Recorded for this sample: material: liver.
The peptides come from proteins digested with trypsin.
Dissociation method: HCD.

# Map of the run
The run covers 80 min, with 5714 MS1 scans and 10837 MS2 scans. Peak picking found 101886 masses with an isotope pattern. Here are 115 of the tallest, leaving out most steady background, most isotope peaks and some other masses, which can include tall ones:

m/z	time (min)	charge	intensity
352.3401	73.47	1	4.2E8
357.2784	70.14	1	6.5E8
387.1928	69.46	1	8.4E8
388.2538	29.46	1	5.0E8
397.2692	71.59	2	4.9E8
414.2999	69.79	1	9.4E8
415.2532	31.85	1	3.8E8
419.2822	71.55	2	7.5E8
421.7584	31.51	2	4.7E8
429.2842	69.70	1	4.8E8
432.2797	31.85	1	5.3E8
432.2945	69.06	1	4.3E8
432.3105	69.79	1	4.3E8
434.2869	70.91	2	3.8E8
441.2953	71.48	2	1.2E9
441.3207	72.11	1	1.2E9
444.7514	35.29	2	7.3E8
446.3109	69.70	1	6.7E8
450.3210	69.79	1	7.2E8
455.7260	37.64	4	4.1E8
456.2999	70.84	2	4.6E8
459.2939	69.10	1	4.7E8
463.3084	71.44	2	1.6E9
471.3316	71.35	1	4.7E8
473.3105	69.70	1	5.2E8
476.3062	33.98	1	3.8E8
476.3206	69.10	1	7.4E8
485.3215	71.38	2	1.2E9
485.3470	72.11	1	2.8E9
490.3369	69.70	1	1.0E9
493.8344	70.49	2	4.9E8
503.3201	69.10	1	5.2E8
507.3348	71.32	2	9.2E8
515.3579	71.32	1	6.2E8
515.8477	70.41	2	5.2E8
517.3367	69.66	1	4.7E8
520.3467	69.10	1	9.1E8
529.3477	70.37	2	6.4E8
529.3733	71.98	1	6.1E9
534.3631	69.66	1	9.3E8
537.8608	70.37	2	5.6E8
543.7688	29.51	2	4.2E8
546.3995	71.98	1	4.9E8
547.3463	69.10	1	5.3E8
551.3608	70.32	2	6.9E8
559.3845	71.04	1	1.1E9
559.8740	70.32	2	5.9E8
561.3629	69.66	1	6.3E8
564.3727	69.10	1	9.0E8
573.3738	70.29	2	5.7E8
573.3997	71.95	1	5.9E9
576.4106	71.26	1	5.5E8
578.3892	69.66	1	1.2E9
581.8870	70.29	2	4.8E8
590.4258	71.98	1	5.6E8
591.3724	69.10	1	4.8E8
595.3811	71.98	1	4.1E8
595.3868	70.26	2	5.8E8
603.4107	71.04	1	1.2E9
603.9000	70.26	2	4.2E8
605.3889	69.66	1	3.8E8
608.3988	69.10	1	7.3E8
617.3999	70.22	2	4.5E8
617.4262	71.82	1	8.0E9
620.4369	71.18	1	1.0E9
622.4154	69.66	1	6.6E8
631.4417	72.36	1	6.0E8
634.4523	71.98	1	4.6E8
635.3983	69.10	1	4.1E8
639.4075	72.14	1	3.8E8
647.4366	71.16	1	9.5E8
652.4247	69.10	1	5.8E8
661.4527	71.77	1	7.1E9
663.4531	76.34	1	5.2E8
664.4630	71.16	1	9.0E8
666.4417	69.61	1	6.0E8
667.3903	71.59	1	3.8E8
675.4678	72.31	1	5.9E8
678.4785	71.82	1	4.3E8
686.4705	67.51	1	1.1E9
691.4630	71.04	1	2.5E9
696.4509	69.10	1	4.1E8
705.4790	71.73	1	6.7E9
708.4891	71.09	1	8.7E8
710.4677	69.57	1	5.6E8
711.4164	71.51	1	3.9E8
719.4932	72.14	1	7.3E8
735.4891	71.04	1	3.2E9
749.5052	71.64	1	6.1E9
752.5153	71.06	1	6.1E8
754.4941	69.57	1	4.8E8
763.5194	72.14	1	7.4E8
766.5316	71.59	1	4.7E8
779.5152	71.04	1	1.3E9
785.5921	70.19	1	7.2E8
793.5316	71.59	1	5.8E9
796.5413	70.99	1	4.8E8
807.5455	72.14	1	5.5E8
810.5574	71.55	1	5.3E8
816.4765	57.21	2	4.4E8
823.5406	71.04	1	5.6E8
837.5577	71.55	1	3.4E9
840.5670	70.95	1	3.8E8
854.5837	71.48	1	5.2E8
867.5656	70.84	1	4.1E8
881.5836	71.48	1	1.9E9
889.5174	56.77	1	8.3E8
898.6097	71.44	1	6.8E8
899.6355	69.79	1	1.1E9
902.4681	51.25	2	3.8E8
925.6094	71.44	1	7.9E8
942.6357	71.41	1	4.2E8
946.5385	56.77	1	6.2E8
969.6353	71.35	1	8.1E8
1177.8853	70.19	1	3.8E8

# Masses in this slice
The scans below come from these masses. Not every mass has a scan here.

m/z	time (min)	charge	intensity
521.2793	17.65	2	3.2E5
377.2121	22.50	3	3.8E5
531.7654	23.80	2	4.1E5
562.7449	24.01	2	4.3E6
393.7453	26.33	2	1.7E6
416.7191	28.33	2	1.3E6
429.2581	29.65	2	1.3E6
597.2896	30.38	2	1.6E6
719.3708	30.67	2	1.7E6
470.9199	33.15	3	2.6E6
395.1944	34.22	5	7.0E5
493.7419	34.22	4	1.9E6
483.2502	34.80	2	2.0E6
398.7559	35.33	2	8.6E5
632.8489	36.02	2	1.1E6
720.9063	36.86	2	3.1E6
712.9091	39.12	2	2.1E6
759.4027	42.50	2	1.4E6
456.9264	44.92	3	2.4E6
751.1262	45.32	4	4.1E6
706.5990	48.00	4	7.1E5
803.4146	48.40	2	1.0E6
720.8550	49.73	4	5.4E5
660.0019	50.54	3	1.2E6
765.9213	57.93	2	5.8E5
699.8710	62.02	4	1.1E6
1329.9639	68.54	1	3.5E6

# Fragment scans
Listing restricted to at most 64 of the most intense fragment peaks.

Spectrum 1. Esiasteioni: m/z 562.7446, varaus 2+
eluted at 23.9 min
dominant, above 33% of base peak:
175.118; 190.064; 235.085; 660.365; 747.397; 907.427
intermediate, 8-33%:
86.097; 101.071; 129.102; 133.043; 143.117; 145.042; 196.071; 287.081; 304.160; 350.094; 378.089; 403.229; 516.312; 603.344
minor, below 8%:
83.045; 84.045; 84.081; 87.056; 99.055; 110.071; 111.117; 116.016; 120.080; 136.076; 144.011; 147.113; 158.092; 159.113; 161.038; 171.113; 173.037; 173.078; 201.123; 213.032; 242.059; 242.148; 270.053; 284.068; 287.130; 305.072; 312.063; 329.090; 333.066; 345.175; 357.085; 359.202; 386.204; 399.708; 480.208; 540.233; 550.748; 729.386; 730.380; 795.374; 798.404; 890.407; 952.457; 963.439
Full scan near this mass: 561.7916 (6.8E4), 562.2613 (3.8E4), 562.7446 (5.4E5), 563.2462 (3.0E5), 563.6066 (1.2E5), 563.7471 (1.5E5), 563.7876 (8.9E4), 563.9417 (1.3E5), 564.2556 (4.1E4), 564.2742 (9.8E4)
Suggested sequence: (cam)-C(cam)C(cam)SGSLVER
Confidence in the match: 90%
Annotated peaks: 747.40 is y7, 190.06 is a1, 660.37 is y6, 175.12 is y1, 907.43 is y8, 403.23 is y3, 304.16 is y2, 603.34 is y5, 516.31 is y4, 86.10 is L/I immonium, 350.09 is a2, 133.04 is C(cam) immonium, 378.09 is b2, 729.39 is y7-H2O, 84.05 is E-H2O immonium, 890.41 is y8-NH3, 201.12 is int. SL, 287.13 is y2-NH3, 158.09 is y1-NH3, 345.18 is int. SGSL, 386.20 is y3-NH3

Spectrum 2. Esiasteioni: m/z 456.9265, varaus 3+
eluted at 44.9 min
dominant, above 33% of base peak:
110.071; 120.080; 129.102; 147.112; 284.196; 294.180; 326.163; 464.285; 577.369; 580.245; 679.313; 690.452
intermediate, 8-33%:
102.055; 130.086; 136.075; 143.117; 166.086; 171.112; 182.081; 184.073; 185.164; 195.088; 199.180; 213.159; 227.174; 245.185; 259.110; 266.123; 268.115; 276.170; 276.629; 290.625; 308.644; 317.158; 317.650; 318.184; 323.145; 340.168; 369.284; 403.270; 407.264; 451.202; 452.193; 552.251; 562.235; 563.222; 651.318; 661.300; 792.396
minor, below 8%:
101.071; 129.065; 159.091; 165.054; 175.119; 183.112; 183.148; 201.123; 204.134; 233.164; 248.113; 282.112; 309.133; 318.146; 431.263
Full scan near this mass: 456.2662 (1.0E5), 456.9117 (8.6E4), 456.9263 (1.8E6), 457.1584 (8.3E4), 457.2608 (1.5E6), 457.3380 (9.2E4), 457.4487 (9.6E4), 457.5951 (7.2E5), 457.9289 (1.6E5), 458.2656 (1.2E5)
Suggested sequence: AGHGQEVLIGLFK
Confidence in the match: 99%
Annotated peaks: 120.08 is F immonium, 464.29 is y4, 580.25 is b6, 294.18 is y2, 577.37 is y5, 129.10 is y1-H2O, 679.31 is b7, 147.11 is y1, 690.45 is y6, 284.20 is int. LIG, 110.07 is H immonium, 199.18 is int. LI-CO, 451.20 is b5, 143.12 is int. IG-CO, 130.09 is y1-NH3, 102.06 is E immonium, 213.16 is int. VL, 266.12 is b3, 185.16 is int. VL-CO, 792.40 is b8, 323.15 is b4, 171.11 is int. IG, 227.17 is int. LI, 276.17 is y2-H2O, 407.26 is y3, 651.32 is a7, 290.63 is b6++, 552.25 is a6, 661.30 is b7-H2O, 563.22 is b6-NH3, 195.09 is int. GH, 562.24 is b6-H2O, 431.26 is int. IGLF, 282.11 is b6-NH3++, 129.07 is b2, 101.07 is a2, 248.11 is b3-H2O, 204.13 is y3++

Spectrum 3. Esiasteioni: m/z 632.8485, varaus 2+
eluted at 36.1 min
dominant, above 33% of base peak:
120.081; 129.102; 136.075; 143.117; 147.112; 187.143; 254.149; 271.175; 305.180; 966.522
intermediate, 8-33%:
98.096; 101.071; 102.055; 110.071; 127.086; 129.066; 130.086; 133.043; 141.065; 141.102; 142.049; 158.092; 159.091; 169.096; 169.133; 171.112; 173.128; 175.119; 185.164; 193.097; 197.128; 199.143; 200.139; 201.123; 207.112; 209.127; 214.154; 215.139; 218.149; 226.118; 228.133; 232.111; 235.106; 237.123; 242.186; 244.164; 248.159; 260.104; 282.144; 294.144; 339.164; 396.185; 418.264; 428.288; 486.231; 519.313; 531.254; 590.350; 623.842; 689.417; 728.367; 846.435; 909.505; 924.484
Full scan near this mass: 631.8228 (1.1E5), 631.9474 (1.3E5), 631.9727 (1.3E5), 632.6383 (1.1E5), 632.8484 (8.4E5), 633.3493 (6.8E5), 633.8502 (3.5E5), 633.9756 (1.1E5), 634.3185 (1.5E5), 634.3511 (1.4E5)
Suggested sequence: (cam)-QLGGYVATIGTK
Confidence in the match: 30%
Lower-ranked matches: another sequence or form (70%)
Annotated peaks: 129.10 is y1-H2O, 136.08 is Y immonium, 147.11 is y1, 966.52 is y10, 305.18 is y3, 271.18 is a2, 590.35 is y6, 689.42 is y7, 623.84 is prec-H2O++, 101.07 is Q immonium, 228.13 is int. LGG, 339.16 is b3-NH3, 130.09 is y1-NH3, 282.14 is b2-NH3, 158.09 is a1, 519.31 is y5, 418.26 is y4, 396.19 is b4-NH3, 909.51 is y9, 248.16 is y2, 728.37 is b7-H2O

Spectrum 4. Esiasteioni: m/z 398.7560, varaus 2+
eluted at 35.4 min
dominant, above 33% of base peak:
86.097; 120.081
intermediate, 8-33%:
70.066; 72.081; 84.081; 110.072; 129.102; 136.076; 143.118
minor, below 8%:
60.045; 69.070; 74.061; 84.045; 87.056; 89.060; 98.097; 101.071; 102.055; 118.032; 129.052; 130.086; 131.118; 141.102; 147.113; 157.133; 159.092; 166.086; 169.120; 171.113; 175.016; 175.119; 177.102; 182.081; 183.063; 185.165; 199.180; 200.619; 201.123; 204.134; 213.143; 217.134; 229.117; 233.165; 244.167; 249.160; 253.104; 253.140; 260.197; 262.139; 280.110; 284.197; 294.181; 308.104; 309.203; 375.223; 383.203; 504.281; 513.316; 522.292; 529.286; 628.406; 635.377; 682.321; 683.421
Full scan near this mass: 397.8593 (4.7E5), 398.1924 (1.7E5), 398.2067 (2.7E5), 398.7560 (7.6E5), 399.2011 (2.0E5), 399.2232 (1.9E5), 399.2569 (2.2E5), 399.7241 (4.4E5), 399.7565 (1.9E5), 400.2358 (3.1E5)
Suggested sequence: LGILPGAR
Confidence in the match: 60%
Lower-ranked matches: another sequence or form (40%)
Annotated peaks: 86.10 is L/I immonium, 70.07 is P immonium, 143.12 is a2, 175.12 is y1, 513.32 is y5, 683.42 is y7, 284.20 is b3, 171.11 is b2, 383.20 is y4-NH3, 200.62 is y4++

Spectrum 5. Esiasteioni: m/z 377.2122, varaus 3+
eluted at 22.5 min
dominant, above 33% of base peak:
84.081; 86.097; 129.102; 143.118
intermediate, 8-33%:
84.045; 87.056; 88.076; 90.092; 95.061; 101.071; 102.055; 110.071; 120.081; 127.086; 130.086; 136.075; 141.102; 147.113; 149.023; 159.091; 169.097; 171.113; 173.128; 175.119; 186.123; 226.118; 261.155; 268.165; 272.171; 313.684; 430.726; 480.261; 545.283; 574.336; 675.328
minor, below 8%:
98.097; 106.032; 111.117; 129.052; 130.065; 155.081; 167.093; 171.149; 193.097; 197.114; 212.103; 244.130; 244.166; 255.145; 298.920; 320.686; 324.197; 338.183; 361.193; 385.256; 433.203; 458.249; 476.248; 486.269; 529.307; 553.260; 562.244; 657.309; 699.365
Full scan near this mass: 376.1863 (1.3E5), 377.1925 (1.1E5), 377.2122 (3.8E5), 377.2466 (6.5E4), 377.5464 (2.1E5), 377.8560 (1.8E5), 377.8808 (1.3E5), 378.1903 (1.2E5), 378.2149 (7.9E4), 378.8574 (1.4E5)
Suggested sequence: AVVK(cam)LEGDNK
Confidence in the match: 90%
Annotated peaks: 143.12 is a2, 86.10 is L/I immonium, 129.10 is y1-H2O, 84.08 is K-NH3 immonium, 84.05 is E-H2O immonium, 147.11 is y1, 261.16 is y2, 171.11 is b2, 130.09 is y1-NH3, 675.33 is y6, 87.06 is N immonium, 480.26 is y8++, 430.73 is y7++, 102.06 is E immonium, 433.20 is y4, 562.24 is y5, 244.13 is y2-NH3

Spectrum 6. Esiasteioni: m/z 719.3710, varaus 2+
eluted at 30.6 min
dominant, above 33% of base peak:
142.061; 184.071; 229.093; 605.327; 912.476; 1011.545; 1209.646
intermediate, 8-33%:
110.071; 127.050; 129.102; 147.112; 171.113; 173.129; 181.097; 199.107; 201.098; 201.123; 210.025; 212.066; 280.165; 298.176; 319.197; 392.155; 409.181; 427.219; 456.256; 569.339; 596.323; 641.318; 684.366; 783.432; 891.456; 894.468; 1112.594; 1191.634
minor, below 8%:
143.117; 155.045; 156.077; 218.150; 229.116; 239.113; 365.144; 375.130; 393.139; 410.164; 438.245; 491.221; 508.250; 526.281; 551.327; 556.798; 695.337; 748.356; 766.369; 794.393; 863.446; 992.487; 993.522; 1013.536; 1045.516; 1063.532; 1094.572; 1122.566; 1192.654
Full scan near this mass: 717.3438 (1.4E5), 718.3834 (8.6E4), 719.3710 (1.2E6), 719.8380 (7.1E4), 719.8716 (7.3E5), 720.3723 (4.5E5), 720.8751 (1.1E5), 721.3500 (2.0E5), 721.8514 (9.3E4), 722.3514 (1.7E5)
Suggested sequence: (cam)-GNPTVEVDLHTAK
Confidence in the match: 65%
Lower-ranked matches: another sequence or form (35%)
Annotated peaks: 229.09 is b2, 1209.65 is y11, 912.48 is y8, 605.33 is y11++, 1011.55 is y9, 199.11 is int. PT, 171.11 is int. PT-CO, 456.26 is y4, 684.37 is y6, 1112.59 is y10, 181.10 is int. PT-H2O, 569.34 is y5, 280.17 is int. PTV-H2O, 783.43 is y7, 319.20 is y3, 427.22 is int. PTVE, 212.07 is b2-NH3, 110.07 is H immonium, 201.10 is a2, 129.10 is y1-H2O, 147.11 is y1, 409.18 is b4-H2O, 894.47 is y8-H2O, 298.18 is int. PTV, 201.12 is y2-NH3, 1191.63 is y11-H2O, 596.32 is y11-H2O++, 218.15 is y2, 410.16 is b4-NH3, 438.25 is y4-H2O, 239.11 is int. HT, 229.12 is int. VE, 508.25 is b5-H2O, 556.80 is y10++, 551.33 is y5-H2O

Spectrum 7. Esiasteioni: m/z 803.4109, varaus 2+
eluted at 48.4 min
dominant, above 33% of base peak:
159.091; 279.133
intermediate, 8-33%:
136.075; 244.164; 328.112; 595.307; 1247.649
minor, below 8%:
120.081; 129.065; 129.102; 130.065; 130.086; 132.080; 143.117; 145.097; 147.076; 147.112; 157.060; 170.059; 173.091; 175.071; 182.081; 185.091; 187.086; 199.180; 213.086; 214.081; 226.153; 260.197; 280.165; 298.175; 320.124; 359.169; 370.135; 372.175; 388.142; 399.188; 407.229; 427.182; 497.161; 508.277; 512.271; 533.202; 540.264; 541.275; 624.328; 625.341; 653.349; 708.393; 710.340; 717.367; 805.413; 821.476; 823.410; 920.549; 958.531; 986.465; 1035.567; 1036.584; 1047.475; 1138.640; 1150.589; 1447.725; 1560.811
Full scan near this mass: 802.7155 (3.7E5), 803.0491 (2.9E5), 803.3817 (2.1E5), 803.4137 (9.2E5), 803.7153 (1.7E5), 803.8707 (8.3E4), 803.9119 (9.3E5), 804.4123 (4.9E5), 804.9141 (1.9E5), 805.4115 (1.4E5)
Suggested sequence: TAWPDDVLISTYPK
Confidence in the match: 99%
Annotated peaks: 159.09 is W immonium, 1247.65 is y11, 244.16 is y2, 595.31 is y5, 328.11 is int. PDD, 136.08 is Y immonium, 540.26 is int. PDDVL, 173.09 is b2, 427.18 is int. PDDV, 708.39 is y6, 145.10 is a2, 821.48 is y7, 624.33 is y11++, 1150.59 is y10, 147.11 is y1, 359.17 is b3, 129.10 is y1-H2O, 653.35 is int. PDDVLI, 407.23 is y3, 1035.57 is y9, 185.09 is int. PD-CO, 508.28 is y4, 226.15 is y2-H2O, 213.09 is int. PD, 920.55 is y8, 130.09 is y1-NH3, 717.37 is y12++

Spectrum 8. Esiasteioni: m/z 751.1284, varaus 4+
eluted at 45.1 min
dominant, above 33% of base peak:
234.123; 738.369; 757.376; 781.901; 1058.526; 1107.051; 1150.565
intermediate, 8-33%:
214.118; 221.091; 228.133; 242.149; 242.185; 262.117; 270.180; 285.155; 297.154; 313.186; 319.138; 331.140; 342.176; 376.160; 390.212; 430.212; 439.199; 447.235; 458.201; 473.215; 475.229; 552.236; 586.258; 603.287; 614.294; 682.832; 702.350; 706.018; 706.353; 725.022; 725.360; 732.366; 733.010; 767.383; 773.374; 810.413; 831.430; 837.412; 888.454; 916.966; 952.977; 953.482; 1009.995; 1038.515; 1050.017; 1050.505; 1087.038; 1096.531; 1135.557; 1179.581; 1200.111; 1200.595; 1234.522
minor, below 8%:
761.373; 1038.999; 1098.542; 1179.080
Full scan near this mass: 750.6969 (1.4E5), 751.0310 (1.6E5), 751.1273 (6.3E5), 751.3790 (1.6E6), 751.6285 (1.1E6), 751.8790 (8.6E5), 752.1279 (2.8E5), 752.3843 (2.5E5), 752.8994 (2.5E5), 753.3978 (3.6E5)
Suggested sequence: (cam)-GFGGVQVSPPNENVVVHNPSRPWWER
Confidence in the match: 65%
Lower-ranked matches: another sequence or form (35%)
Annotated peaks: 738.37 is y18+++, 234.12 is a2, 1058.53 is y17++, 1107.05 is y18++, 781.90 is y12++, 1150.57 is y19++, 262.12 is b2, 376.16 is b4, 228.13 is int. VQ, 732.37 is y11++, 706.35 is y17+++ iso1, 319.14 is b3, 447.24 is a5, 888.45 is y14++, 214.12 is int. NV, 342.18 is int. GGVQ, 1010.00 is y16++, 603.29 is b6, 313.19 is int. NVV, 953.48 is y15++ iso1, 475.23 is b5, 1050.02 is y17-NH3++, 285.16 is int. GVQ, 682.83 is y10++, 706.02 is y17+++, 773.37 is y5, 831.43 is y13++, 473.22 is y3-NH3, 767.38 is y19+++, 552.24 is int. PPNEN, 1200.11 is y20++, 1096.53 is y8-NH3, 586.26 is b6-NH3, 952.98 is y15++, 702.35 is b7, 1098.54 is y18-NH3++

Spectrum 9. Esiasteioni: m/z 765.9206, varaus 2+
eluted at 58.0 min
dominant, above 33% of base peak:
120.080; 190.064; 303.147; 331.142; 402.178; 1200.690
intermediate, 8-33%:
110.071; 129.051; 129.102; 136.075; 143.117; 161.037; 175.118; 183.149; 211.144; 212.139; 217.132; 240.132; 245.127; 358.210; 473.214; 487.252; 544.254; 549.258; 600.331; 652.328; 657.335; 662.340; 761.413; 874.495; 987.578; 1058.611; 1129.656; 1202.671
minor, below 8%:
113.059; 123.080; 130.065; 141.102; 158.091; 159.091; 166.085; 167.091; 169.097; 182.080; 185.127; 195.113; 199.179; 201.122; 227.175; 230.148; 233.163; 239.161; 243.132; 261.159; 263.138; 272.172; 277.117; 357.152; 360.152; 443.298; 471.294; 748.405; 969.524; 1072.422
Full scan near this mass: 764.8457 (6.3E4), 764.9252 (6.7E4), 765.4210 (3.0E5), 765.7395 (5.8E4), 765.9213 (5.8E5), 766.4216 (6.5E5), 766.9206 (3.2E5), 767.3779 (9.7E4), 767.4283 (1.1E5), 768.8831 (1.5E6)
Suggested sequence: (cam)-C(cam)LAAALIVLTESGR
Confidence in the match: 70%
Lower-ranked matches: another sequence or form (30%)
Annotated peaks: 303.15 is a2, 1200.69 is y12, 331.14 is b2, 190.06 is a1, 402.18 is b3, 1129.66 is y11, 874.50 is y8, 473.21 is b4, 987.58 is y9, 1058.61 is y10, 544.25 is b5, 761.41 is y7, 662.34 is y6, 549.26 is y5, 175.12 is y1, 657.34 is b6, 227.18 is int. LI, 199.18 is int. LI-CO, 185.13 is int. LA, 158.09 is y1-NH3

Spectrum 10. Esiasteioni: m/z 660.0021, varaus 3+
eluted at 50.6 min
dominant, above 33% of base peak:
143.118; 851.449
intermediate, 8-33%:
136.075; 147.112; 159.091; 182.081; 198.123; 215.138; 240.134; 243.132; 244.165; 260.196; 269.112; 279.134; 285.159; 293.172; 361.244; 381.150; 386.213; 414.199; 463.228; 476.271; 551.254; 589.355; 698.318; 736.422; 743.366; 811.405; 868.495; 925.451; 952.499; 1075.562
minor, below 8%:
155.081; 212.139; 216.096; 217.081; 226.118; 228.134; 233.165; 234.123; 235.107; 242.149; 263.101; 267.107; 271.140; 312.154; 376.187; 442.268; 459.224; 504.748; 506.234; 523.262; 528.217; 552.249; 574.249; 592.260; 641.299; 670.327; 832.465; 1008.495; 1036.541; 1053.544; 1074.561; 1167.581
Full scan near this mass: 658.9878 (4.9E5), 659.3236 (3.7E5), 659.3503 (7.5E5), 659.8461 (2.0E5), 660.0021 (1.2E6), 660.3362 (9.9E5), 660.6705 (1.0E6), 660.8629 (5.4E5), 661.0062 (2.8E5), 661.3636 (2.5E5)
Suggested sequence: (cam)-LNEHFLNTTDFLDTIK
Confidence in the match: 65%
Lower-ranked matches: LNEH(cam)FLNTTDFLDTIK (5%); another sequence or form (30%)
The peaks do not settle the modification site.
Annotated peaks (best match): 143.12 is a1, 851.45 is y7, 551.25 is b4, 736.42 is y6, 589.36 is y5, 698.32 is b5, 811.41 is b6, 476.27 is y4, 215.14 is int. TI, 952.50 is y8, 361.24 is y3, 147.11 is y1, 925.45 is b7, 414.20 is b3, 381.15 is int. NEH, 285.16 is b2, 260.20 is y2, 463.23 is b7++, 263.10 is int. DF, 235.11 is int. DF-CO, 1053.54 is y9, 217.08 is int. TD, 1167.58 is y10, 504.75 is b8-H2O++, 523.26 is a4, 670.33 is a5, 1008.50 is b8-H2O, 267.11 is int. EH, 228.13 is int. LN, 528.22 is int. NEHF, 216.10 is int. NT, 376.19 is int. DFL

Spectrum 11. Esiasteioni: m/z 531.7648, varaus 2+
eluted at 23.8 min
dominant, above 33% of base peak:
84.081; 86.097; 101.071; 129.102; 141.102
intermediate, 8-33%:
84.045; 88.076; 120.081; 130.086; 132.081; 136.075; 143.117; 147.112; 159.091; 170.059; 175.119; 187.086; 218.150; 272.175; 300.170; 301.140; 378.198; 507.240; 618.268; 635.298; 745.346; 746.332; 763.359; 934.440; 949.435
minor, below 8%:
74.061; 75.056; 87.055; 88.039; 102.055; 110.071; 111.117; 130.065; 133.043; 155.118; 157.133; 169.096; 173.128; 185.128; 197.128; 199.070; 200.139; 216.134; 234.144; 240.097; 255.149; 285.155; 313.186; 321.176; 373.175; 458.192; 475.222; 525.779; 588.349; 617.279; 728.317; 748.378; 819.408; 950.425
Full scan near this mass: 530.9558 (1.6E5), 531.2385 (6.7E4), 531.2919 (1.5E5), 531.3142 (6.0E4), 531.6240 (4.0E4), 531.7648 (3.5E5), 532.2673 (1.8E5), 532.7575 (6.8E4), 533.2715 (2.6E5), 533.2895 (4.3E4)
Suggested sequence: LWQQEGSSK
Confidence in the match: 99%
Annotated peaks: 86.10 is L/I immonium, 84.08 is K-NH3 immonium, 129.10 is y1-H2O, 101.07 is Q immonium, 746.33 is y7-NH3, 272.18 is a2, 763.36 is y7, 300.17 is b2, 147.11 is y1, 159.09 is W immonium, 84.05 is E-H2O immonium, 635.30 is y6, 130.09 is y1-NH3, 378.20 is y4, 507.24 is y5, 745.35 is y7-H2O, 949.44 is y8, 618.27 is y6-NH3, 234.14 is y2, 102.06 is E immonium, 373.18 is y7-H2O++, 475.22 is y8++, 321.18 is y3, 216.13 is y2-H2O

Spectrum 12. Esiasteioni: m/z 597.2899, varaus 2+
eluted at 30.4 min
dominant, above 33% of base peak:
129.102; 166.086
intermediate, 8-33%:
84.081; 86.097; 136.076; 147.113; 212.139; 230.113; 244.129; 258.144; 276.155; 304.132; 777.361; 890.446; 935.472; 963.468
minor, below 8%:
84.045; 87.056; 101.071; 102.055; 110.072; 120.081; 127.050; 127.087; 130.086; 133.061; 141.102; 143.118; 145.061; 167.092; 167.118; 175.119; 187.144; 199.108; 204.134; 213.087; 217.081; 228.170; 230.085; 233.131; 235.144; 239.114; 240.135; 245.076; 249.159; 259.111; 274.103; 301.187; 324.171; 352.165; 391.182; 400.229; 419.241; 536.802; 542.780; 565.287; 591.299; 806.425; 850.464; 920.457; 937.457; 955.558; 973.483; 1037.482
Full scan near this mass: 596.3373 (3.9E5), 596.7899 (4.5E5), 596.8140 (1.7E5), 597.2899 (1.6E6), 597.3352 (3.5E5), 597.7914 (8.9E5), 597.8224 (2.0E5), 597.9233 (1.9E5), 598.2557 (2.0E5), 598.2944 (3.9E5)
Suggested sequence: (cam)-VM(ox)IGESIDEK
Confidence in the match: 90%
Annotated peaks: 129.10 is a1, 84.08 is K-NH3 immonium, 86.10 is L/I immonium, 304.13 is b2, 890.45 is y8, 777.36 is y7, 147.11 is y1, 276.16 is y2, 258.14 is y2-H2O, 102.06 is E immonium, 391.18 is y3, 1037.48 is y9, 84.05 is E-H2O immonium, 591.30 is y5, 130.09 is y1-NH3, 973.48 is y9-CH4SO, 352.17 is y6-NH3++, 240.14 is b2-CH4SO, 274.10 is int. GES, 565.29 is prec-CH4SO++

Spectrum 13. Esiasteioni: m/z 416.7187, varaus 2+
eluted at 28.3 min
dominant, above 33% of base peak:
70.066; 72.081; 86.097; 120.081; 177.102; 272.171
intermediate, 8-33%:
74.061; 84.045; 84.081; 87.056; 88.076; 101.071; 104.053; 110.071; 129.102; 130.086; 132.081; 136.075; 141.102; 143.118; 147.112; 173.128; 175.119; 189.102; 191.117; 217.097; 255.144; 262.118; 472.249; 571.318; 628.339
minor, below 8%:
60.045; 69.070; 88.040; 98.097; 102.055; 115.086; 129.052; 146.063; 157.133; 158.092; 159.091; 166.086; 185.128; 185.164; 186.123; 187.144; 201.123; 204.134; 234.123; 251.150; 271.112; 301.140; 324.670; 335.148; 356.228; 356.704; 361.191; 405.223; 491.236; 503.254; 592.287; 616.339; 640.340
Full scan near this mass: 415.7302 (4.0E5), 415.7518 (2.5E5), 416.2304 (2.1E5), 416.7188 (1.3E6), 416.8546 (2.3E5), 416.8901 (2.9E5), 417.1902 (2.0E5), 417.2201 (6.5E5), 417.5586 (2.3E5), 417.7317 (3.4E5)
Suggested sequence: (cam)-FGVAEPR
Confidence in the match: 85%
Lower-ranked matches: another sequence or form (15%)
Annotated peaks: 177.10 is a1, 72.08 is V immonium, 120.08 is F immonium, 70.07 is P immonium, 272.17 is y2, 628.34 is y6, 472.25 is y4, 262.12 is b2, 175.12 is y1, 571.32 is y5, 255.14 is y2-NH3, 84.05 is E-H2O immonium, 234.12 is a2, 102.06 is E immonium, 158.09 is y1-NH3

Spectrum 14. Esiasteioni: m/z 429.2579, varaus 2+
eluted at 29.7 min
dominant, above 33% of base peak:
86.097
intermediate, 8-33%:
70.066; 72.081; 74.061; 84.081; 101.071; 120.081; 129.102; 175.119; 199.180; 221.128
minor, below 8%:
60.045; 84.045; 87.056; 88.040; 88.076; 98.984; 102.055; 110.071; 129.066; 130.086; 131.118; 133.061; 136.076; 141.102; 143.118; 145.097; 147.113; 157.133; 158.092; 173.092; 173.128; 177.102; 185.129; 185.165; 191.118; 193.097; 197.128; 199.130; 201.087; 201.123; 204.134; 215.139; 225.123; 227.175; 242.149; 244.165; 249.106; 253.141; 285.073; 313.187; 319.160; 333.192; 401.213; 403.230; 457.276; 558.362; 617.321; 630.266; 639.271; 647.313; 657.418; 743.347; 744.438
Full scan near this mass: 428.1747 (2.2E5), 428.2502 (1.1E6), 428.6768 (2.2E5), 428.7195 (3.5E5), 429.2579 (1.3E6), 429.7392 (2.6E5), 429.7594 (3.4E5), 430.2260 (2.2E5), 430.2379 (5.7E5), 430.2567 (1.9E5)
Suggested sequence: IQALLD(cam)K
Confidence in the match: 55%
Lower-ranked matches: another sequence or form (45%)
Annotated peaks: 86.10 is L/I immonium, 129.10 is y1-H2O, 84.08 is K-NH3 immonium, 101.07 is Q immonium, 147.11 is y1, 84.05 is Q-NH3 immonium, 130.09 is y1-NH3, 242.15 is b2, 319.16 is y2, 225.12 is b2-NH3, 313.19 is b3

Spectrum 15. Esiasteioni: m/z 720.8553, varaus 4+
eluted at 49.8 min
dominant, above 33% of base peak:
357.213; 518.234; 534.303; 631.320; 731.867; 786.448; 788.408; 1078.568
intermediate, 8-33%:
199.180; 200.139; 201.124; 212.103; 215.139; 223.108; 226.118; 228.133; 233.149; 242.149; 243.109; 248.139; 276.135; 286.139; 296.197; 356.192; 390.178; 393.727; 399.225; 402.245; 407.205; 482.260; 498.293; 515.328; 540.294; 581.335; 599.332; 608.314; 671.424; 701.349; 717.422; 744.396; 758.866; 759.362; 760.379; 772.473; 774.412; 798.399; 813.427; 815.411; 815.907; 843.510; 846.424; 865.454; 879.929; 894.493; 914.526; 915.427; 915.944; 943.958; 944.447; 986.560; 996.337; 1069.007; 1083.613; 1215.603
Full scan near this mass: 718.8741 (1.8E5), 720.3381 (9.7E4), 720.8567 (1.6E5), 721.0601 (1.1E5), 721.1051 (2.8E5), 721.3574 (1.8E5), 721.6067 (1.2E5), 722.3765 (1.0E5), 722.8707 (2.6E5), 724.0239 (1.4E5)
Suggested sequence: (cam)-FANQILSYGAELDADHPGFKDPVYR
Confidence in the match: 70%
Lower-ranked matches: another sequence or form (30%)
Annotated peaks: 534.30 is y4, 518.23 is b4, 631.32 is b5, 788.41 is y21+++, 1078.57 is y9, 759.36 is y13++ iso1, 943.96 is y17++, 815.91 is y14++ iso1, 276.14 is b2, 248.14 is a2, 608.31 is y10++, 815.41 is y14++, 482.26 is y8-H2O++, 758.87 is y13++, 201.12 is int. LS, 390.18 is b3, 879.93 is y15++, 243.11 is int. NQ, 915.43 is y16++, 744.40 is b6, 701.35 is y12++, 1069.01 is y19++, 356.19 is int. NQI, 242.15 is int. QI, 813.43 is b7-H2O, 1215.60 is y10

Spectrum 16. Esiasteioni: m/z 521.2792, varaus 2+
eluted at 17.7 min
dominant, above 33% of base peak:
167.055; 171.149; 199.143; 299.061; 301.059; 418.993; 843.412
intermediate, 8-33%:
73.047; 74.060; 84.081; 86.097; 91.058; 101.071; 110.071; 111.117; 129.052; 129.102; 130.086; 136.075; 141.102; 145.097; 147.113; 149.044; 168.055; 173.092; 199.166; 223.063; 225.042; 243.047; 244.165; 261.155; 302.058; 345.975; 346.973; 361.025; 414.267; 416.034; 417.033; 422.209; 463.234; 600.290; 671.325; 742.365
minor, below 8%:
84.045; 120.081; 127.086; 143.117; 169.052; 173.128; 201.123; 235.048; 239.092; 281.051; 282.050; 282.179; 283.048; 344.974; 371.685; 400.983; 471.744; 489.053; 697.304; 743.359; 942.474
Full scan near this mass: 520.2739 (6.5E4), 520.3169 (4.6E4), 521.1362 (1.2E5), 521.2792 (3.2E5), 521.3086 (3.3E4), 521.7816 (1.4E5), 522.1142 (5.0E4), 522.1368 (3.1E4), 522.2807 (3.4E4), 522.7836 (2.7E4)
Suggested sequence: VVTAAHC(cam)GVK
Confidence in the match: 99%
Annotated peaks: 171.15 is a2, 843.41 is y8, 199.14 is b2, 129.10 is y1-H2O, 84.08 is K-NH3 immonium, 422.21 is y8++, 147.11 is y1, 742.37 is y7, 671.33 is y6, 463.23 is y4, 600.29 is y5, 130.09 is y1-NH3, 110.07 is H immonium, 74.06 is T immonium, 471.74 is y9++, 371.69 is y7++, 282.18 is b3-H2O, 942.47 is y9

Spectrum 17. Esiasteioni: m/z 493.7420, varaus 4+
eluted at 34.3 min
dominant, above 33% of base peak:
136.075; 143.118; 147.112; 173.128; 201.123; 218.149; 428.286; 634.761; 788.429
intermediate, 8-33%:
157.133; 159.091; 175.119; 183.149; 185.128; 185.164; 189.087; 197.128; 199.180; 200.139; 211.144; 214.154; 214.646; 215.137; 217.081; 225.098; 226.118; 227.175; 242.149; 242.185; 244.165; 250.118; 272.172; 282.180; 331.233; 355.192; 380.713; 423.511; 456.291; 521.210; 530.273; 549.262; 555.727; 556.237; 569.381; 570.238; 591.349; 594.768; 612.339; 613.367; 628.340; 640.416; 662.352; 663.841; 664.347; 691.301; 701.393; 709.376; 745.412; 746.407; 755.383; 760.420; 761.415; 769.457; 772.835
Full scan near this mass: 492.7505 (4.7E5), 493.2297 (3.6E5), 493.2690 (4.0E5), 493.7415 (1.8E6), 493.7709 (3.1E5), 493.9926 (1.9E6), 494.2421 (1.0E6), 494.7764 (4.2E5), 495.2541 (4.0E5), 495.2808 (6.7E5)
Suggested sequence: ASHNGPDHWHELYPIAK
Confidence in the match: 90%
Annotated peaks: 136.08 is Y immonium, 428.29 is y4, 218.15 is y2, 634.76 is b11++, 147.11 is y1, 201.12 is y2-NH3, 691.30 is b12++, 570.24 is b10++, 282.18 is int. PIA, 214.65 is y4++, 200.14 is y2-H2O, 591.35 is y5, 331.23 is y3, 159.09 is W immonium, 225.10 is b5-H2O++, 423.51 is b11+++, 772.84 is b13++

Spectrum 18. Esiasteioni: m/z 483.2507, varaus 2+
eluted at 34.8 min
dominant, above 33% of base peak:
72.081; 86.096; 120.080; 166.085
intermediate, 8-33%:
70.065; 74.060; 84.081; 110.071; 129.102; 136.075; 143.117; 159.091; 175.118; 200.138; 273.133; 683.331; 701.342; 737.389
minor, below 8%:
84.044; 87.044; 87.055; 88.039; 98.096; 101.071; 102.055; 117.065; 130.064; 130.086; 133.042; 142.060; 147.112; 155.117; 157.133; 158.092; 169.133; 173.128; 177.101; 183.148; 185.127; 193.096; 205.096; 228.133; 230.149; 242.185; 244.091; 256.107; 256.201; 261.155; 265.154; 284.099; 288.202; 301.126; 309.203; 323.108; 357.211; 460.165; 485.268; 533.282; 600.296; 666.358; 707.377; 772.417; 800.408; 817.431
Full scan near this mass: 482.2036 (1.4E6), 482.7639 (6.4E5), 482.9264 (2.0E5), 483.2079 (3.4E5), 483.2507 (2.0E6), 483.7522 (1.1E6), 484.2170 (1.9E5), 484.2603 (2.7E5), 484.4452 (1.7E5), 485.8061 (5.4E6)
Suggested sequence: KLDQDTVF
Confidence in the match: 98%
Annotated peaks: 120.08 is F immonium, 166.09 is y1, 72.08 is V immonium, 86.10 is L/I immonium, 84.08 is K-NH3 immonium, 74.06 is T immonium, 701.34 is b6, 683.33 is b6-H2O, 600.30 is b5, 101.07 is Q immonium, 800.41 is b7, 84.04 is Q-NH3 immonium, 242.19 is b2, 88.04 is D immonium, 357.21 is b3, 244.09 is int. DQ, 772.42 is a7, 460.17 is int. DQDT, 265.15 is y2, 485.27 is b4

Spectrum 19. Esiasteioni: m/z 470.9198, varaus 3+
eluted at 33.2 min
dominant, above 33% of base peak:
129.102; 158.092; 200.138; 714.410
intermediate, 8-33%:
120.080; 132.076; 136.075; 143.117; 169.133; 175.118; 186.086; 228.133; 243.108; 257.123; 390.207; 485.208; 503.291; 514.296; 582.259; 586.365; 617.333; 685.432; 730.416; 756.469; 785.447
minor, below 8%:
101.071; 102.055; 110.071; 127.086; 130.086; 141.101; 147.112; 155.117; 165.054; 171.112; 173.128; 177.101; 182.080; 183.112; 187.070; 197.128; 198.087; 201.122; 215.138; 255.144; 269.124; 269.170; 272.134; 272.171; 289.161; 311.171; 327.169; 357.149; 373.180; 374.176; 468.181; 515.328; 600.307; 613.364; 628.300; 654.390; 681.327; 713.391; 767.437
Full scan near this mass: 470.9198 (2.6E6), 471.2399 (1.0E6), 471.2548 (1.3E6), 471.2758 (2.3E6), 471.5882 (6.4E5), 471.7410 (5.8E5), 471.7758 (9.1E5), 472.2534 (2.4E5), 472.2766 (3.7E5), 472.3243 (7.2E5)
Suggested sequence: (cam)-GQNQPVLNITNR
Confidence in the match: 70%
Lower-ranked matches: another sequence or form (30%)
Annotated peaks: 158.09 is y1-NH3, 485.21 is b4, 617.33 is y5, 730.42 is y6, 390.21 is y3, 243.11 is b2, 175.12 is y1, 503.29 is y4, 582.26 is b5, 101.07 is Q immonium, 357.15 is b3, 468.18 is b4-NH3, 713.39 is y6-NH3, 600.31 is y5-NH3, 681.33 is b6, 289.16 is y2, 272.13 is y2-NH3, 373.18 is y3-NH3

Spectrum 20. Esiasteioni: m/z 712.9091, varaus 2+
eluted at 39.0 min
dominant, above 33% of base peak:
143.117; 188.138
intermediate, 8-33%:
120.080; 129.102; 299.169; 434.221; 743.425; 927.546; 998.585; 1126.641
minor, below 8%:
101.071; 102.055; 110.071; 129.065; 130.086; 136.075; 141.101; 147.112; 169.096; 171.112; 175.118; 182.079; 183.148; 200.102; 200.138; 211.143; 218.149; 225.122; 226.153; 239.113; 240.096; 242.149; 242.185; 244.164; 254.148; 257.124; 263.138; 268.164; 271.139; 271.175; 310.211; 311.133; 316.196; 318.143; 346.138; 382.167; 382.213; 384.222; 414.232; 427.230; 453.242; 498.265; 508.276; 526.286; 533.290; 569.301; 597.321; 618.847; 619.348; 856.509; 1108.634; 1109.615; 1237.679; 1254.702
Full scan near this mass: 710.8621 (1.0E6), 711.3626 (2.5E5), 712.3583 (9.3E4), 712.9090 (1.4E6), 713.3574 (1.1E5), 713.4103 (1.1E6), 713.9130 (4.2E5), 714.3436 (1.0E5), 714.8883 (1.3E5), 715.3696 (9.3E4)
Suggested sequence: (cam)-LQQAALPIVSEAK
Confidence in the match: 90%
Annotated peaks: 143.12 is a1, 743.43 is y7, 299.17 is b2, 1126.64 is y11, 998.59 is y10, 927.55 is y9, 434.22 is y4, 129.10 is y1-H2O, 1109.62 is y11-NH3, 101.07 is Q immonium, 427.23 is b3, 856.51 is y8, 498.27 is b4, 533.29 is y5, 271.18 is a2, 211.14 is int. LP, 310.21 is int. PIV, 569.30 is b5, 218.15 is y2, 183.15 is int. LP-CO, 147.11 is y1, 1237.68 is y12-NH3, 257.12 is int. QQ, 271.14 is int. QAA, 619.35 is y12-H2O++ iso1, 618.85 is y12-H2O++, 200.10 is int. QA, 130.09 is y1-NH3, 102.06 is E immonium, 597.32 is int. PIVSEA, 526.29 is int. PIVSE, 384.22 is int. QAAL, 1108.63 is y11-H2O, 1254.70 is y12, 171.11 is b1, 200.14 is y2-H2O

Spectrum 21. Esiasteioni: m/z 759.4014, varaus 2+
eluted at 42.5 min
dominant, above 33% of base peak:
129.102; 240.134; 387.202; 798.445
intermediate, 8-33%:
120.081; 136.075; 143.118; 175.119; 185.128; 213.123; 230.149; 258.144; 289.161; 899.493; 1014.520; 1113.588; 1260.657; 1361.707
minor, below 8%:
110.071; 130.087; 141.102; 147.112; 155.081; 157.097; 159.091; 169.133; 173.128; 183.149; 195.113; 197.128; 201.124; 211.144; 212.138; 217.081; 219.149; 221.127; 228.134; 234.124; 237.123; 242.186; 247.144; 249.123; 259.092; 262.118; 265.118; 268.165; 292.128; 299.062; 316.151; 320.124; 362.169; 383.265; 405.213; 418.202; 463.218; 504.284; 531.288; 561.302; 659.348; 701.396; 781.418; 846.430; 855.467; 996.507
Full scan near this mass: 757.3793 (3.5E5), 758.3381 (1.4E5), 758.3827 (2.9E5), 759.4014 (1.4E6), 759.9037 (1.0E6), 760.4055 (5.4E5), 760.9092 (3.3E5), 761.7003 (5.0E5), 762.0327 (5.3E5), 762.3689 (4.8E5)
Suggested sequence: (cam)-VTFVDTPGIIENR
Confidence in the match: 85%
Lower-ranked matches: another sequence or form (15%)
Annotated peaks: 129.10 is a1, 240.13 is b2-H2O, 798.45 is y7, 387.20 is b3-H2O, 1260.66 is y11, 1014.52 is y9, 899.49 is y8, 120.08 is F immonium, 258.14 is b2, 230.15 is a2, 1113.59 is y10, 289.16 is y2, 175.12 is y1, 1361.71 is y12, 405.21 is b3, 219.15 is int. FV-CO, 249.12 is int. TF, 531.29 is y4, 418.20 is y3, 221.13 is int. TF-CO, 217.08 is int. DT, 701.40 is y6, 157.10 is b1, 362.17 is int. FVD, 463.22 is int. TFVD, 155.08 is int. PG, 247.14 is int. FV, 996.51 is y9-H2O, 504.28 is b4, 781.42 is y7-NH3, 268.17 is int. PGI, 316.15 is int. VDT

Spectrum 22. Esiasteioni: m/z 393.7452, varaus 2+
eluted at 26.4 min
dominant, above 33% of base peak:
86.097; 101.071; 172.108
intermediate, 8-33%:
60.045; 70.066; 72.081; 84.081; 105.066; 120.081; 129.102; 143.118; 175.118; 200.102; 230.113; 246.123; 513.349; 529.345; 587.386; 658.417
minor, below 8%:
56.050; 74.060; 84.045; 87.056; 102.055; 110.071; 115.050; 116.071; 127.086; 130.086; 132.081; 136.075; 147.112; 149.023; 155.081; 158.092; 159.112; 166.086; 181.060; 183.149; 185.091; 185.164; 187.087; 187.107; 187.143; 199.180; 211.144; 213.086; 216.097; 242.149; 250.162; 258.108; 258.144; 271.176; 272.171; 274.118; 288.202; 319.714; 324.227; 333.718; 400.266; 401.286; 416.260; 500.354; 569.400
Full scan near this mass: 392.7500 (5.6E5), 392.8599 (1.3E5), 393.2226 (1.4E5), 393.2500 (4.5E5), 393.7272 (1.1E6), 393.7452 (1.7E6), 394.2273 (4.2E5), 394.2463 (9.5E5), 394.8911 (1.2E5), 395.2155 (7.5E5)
Suggested sequence: (cam)-AASIVLR
Confidence in the match: 75%
Lower-ranked matches: GASALVLR (5%); another sequence or form (20%)
The fragments do not clearly separate these candidates.
Annotated peaks (best match): 101.07 is a1, 86.10 is L/I immonium, 172.11 is a2, 587.39 is y5, 175.12 is y1, 72.08 is V immonium, 658.42 is y6, 60.05 is S immonium, 200.10 is b2, 288.20 is y2, 500.35 is y4, 271.18 is y2-NH3, 158.09 is y1-NH3

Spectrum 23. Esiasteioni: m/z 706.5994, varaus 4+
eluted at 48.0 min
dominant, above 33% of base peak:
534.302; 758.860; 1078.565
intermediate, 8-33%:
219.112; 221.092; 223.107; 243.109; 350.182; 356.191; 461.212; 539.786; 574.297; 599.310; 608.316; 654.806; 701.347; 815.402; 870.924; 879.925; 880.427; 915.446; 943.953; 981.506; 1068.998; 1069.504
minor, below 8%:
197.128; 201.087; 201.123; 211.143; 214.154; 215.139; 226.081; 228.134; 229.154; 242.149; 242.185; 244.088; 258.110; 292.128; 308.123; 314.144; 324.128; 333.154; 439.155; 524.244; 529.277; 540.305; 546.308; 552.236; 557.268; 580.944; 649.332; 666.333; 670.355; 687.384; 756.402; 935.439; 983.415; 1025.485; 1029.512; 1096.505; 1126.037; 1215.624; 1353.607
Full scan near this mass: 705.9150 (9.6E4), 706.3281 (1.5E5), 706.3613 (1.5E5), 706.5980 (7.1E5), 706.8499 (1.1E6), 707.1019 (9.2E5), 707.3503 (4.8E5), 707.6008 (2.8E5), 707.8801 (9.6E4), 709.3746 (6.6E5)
Suggested sequence: FANQILSYGAELDADHPGFKDPVYR
Confidence in the match: 99%
Annotated peaks: 534.30 is y4, 1078.57 is y9, 758.86 is y13++, 943.95 is y17++, 815.40 is y14++, 880.43 is y15++ iso1, 243.11 is int. NQ, 219.11 is b2, 701.35 is y12++, 461.21 is b4, 608.32 is y10++, 879.93 is y15++, 1069.50 is y19++ iso1, 574.30 is b5, 221.09 is int. YG, 539.79 is y9++, 356.19 is int. NQI, 1069.00 is y19++, 981.51 is y8, 915.45 is y16++, 870.92 is y15-H2O++, 599.31 is y10-H2O++, 308.12 is int. SYG, 314.14 is int. ANQ, 439.16 is int. DADH, 1025.49 is y18++, 557.27 is b5-NH3, 333.15 is b3, 242.15 is int. QI, 756.40 is b7-H2O, 201.12 is int. LS, 292.13 is int. YGA, 258.11 is int. GAE, 1215.62 is y10, 214.15 is int. QI-CO, 687.38 is b6, 201.09 is int. AE, 324.13 is int. ADH, 197.13 is int. PV, 935.44 is y17-NH3++, 649.33 is y5, 670.36 is b6-NH3

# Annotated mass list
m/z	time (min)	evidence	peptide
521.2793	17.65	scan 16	VVTAAHC(cam)GVK
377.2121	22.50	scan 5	AVVK(cam)LEGDNK
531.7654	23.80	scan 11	LWQQEGSSK
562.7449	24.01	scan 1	(cam)-C(cam)C(cam)SGSLVER
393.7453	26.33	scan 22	(cam)-AASIVLR (uncertain)
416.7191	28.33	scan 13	(cam)-FGVAEPR
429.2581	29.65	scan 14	IQALLD(cam)K (uncertain)
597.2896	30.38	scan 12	(cam)-VM(ox)IGESIDEK
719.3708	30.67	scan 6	(cam)-GNPTVEVDLHTAK (uncertain)
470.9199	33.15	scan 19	(cam)-GQNQPVLNITNR (uncertain)
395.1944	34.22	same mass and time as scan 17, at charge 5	ASHNGPDHWHELYPIAK
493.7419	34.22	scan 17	ASHNGPDHWHELYPIAK
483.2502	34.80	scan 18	KLDQDTVF
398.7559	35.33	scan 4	LGILPGAR (uncertain)
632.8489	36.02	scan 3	(cam)-QLGGYVATIGTK (only a guess)
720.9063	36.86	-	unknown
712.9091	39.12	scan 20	(cam)-LQQAALPIVSEAK
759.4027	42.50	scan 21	(cam)-VTFVDTPGIIENR
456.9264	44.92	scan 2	AGHGQEVLIGLFK
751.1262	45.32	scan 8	(cam)-GFGGVQVSPPNENVVVHNPSRPWWER (uncertain)
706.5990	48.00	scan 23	FANQILSYGAELDADHPGFKDPVYR
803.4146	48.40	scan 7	TAWPDDVLISTYPK
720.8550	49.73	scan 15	(cam)-FANQILSYGAELDADHPGFKDPVYR (uncertain)
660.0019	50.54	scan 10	(cam)-LNEHFLNTTDFLDTIK (uncertain)
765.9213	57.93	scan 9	(cam)-C(cam)LAAALIVLTESGR (uncertain)
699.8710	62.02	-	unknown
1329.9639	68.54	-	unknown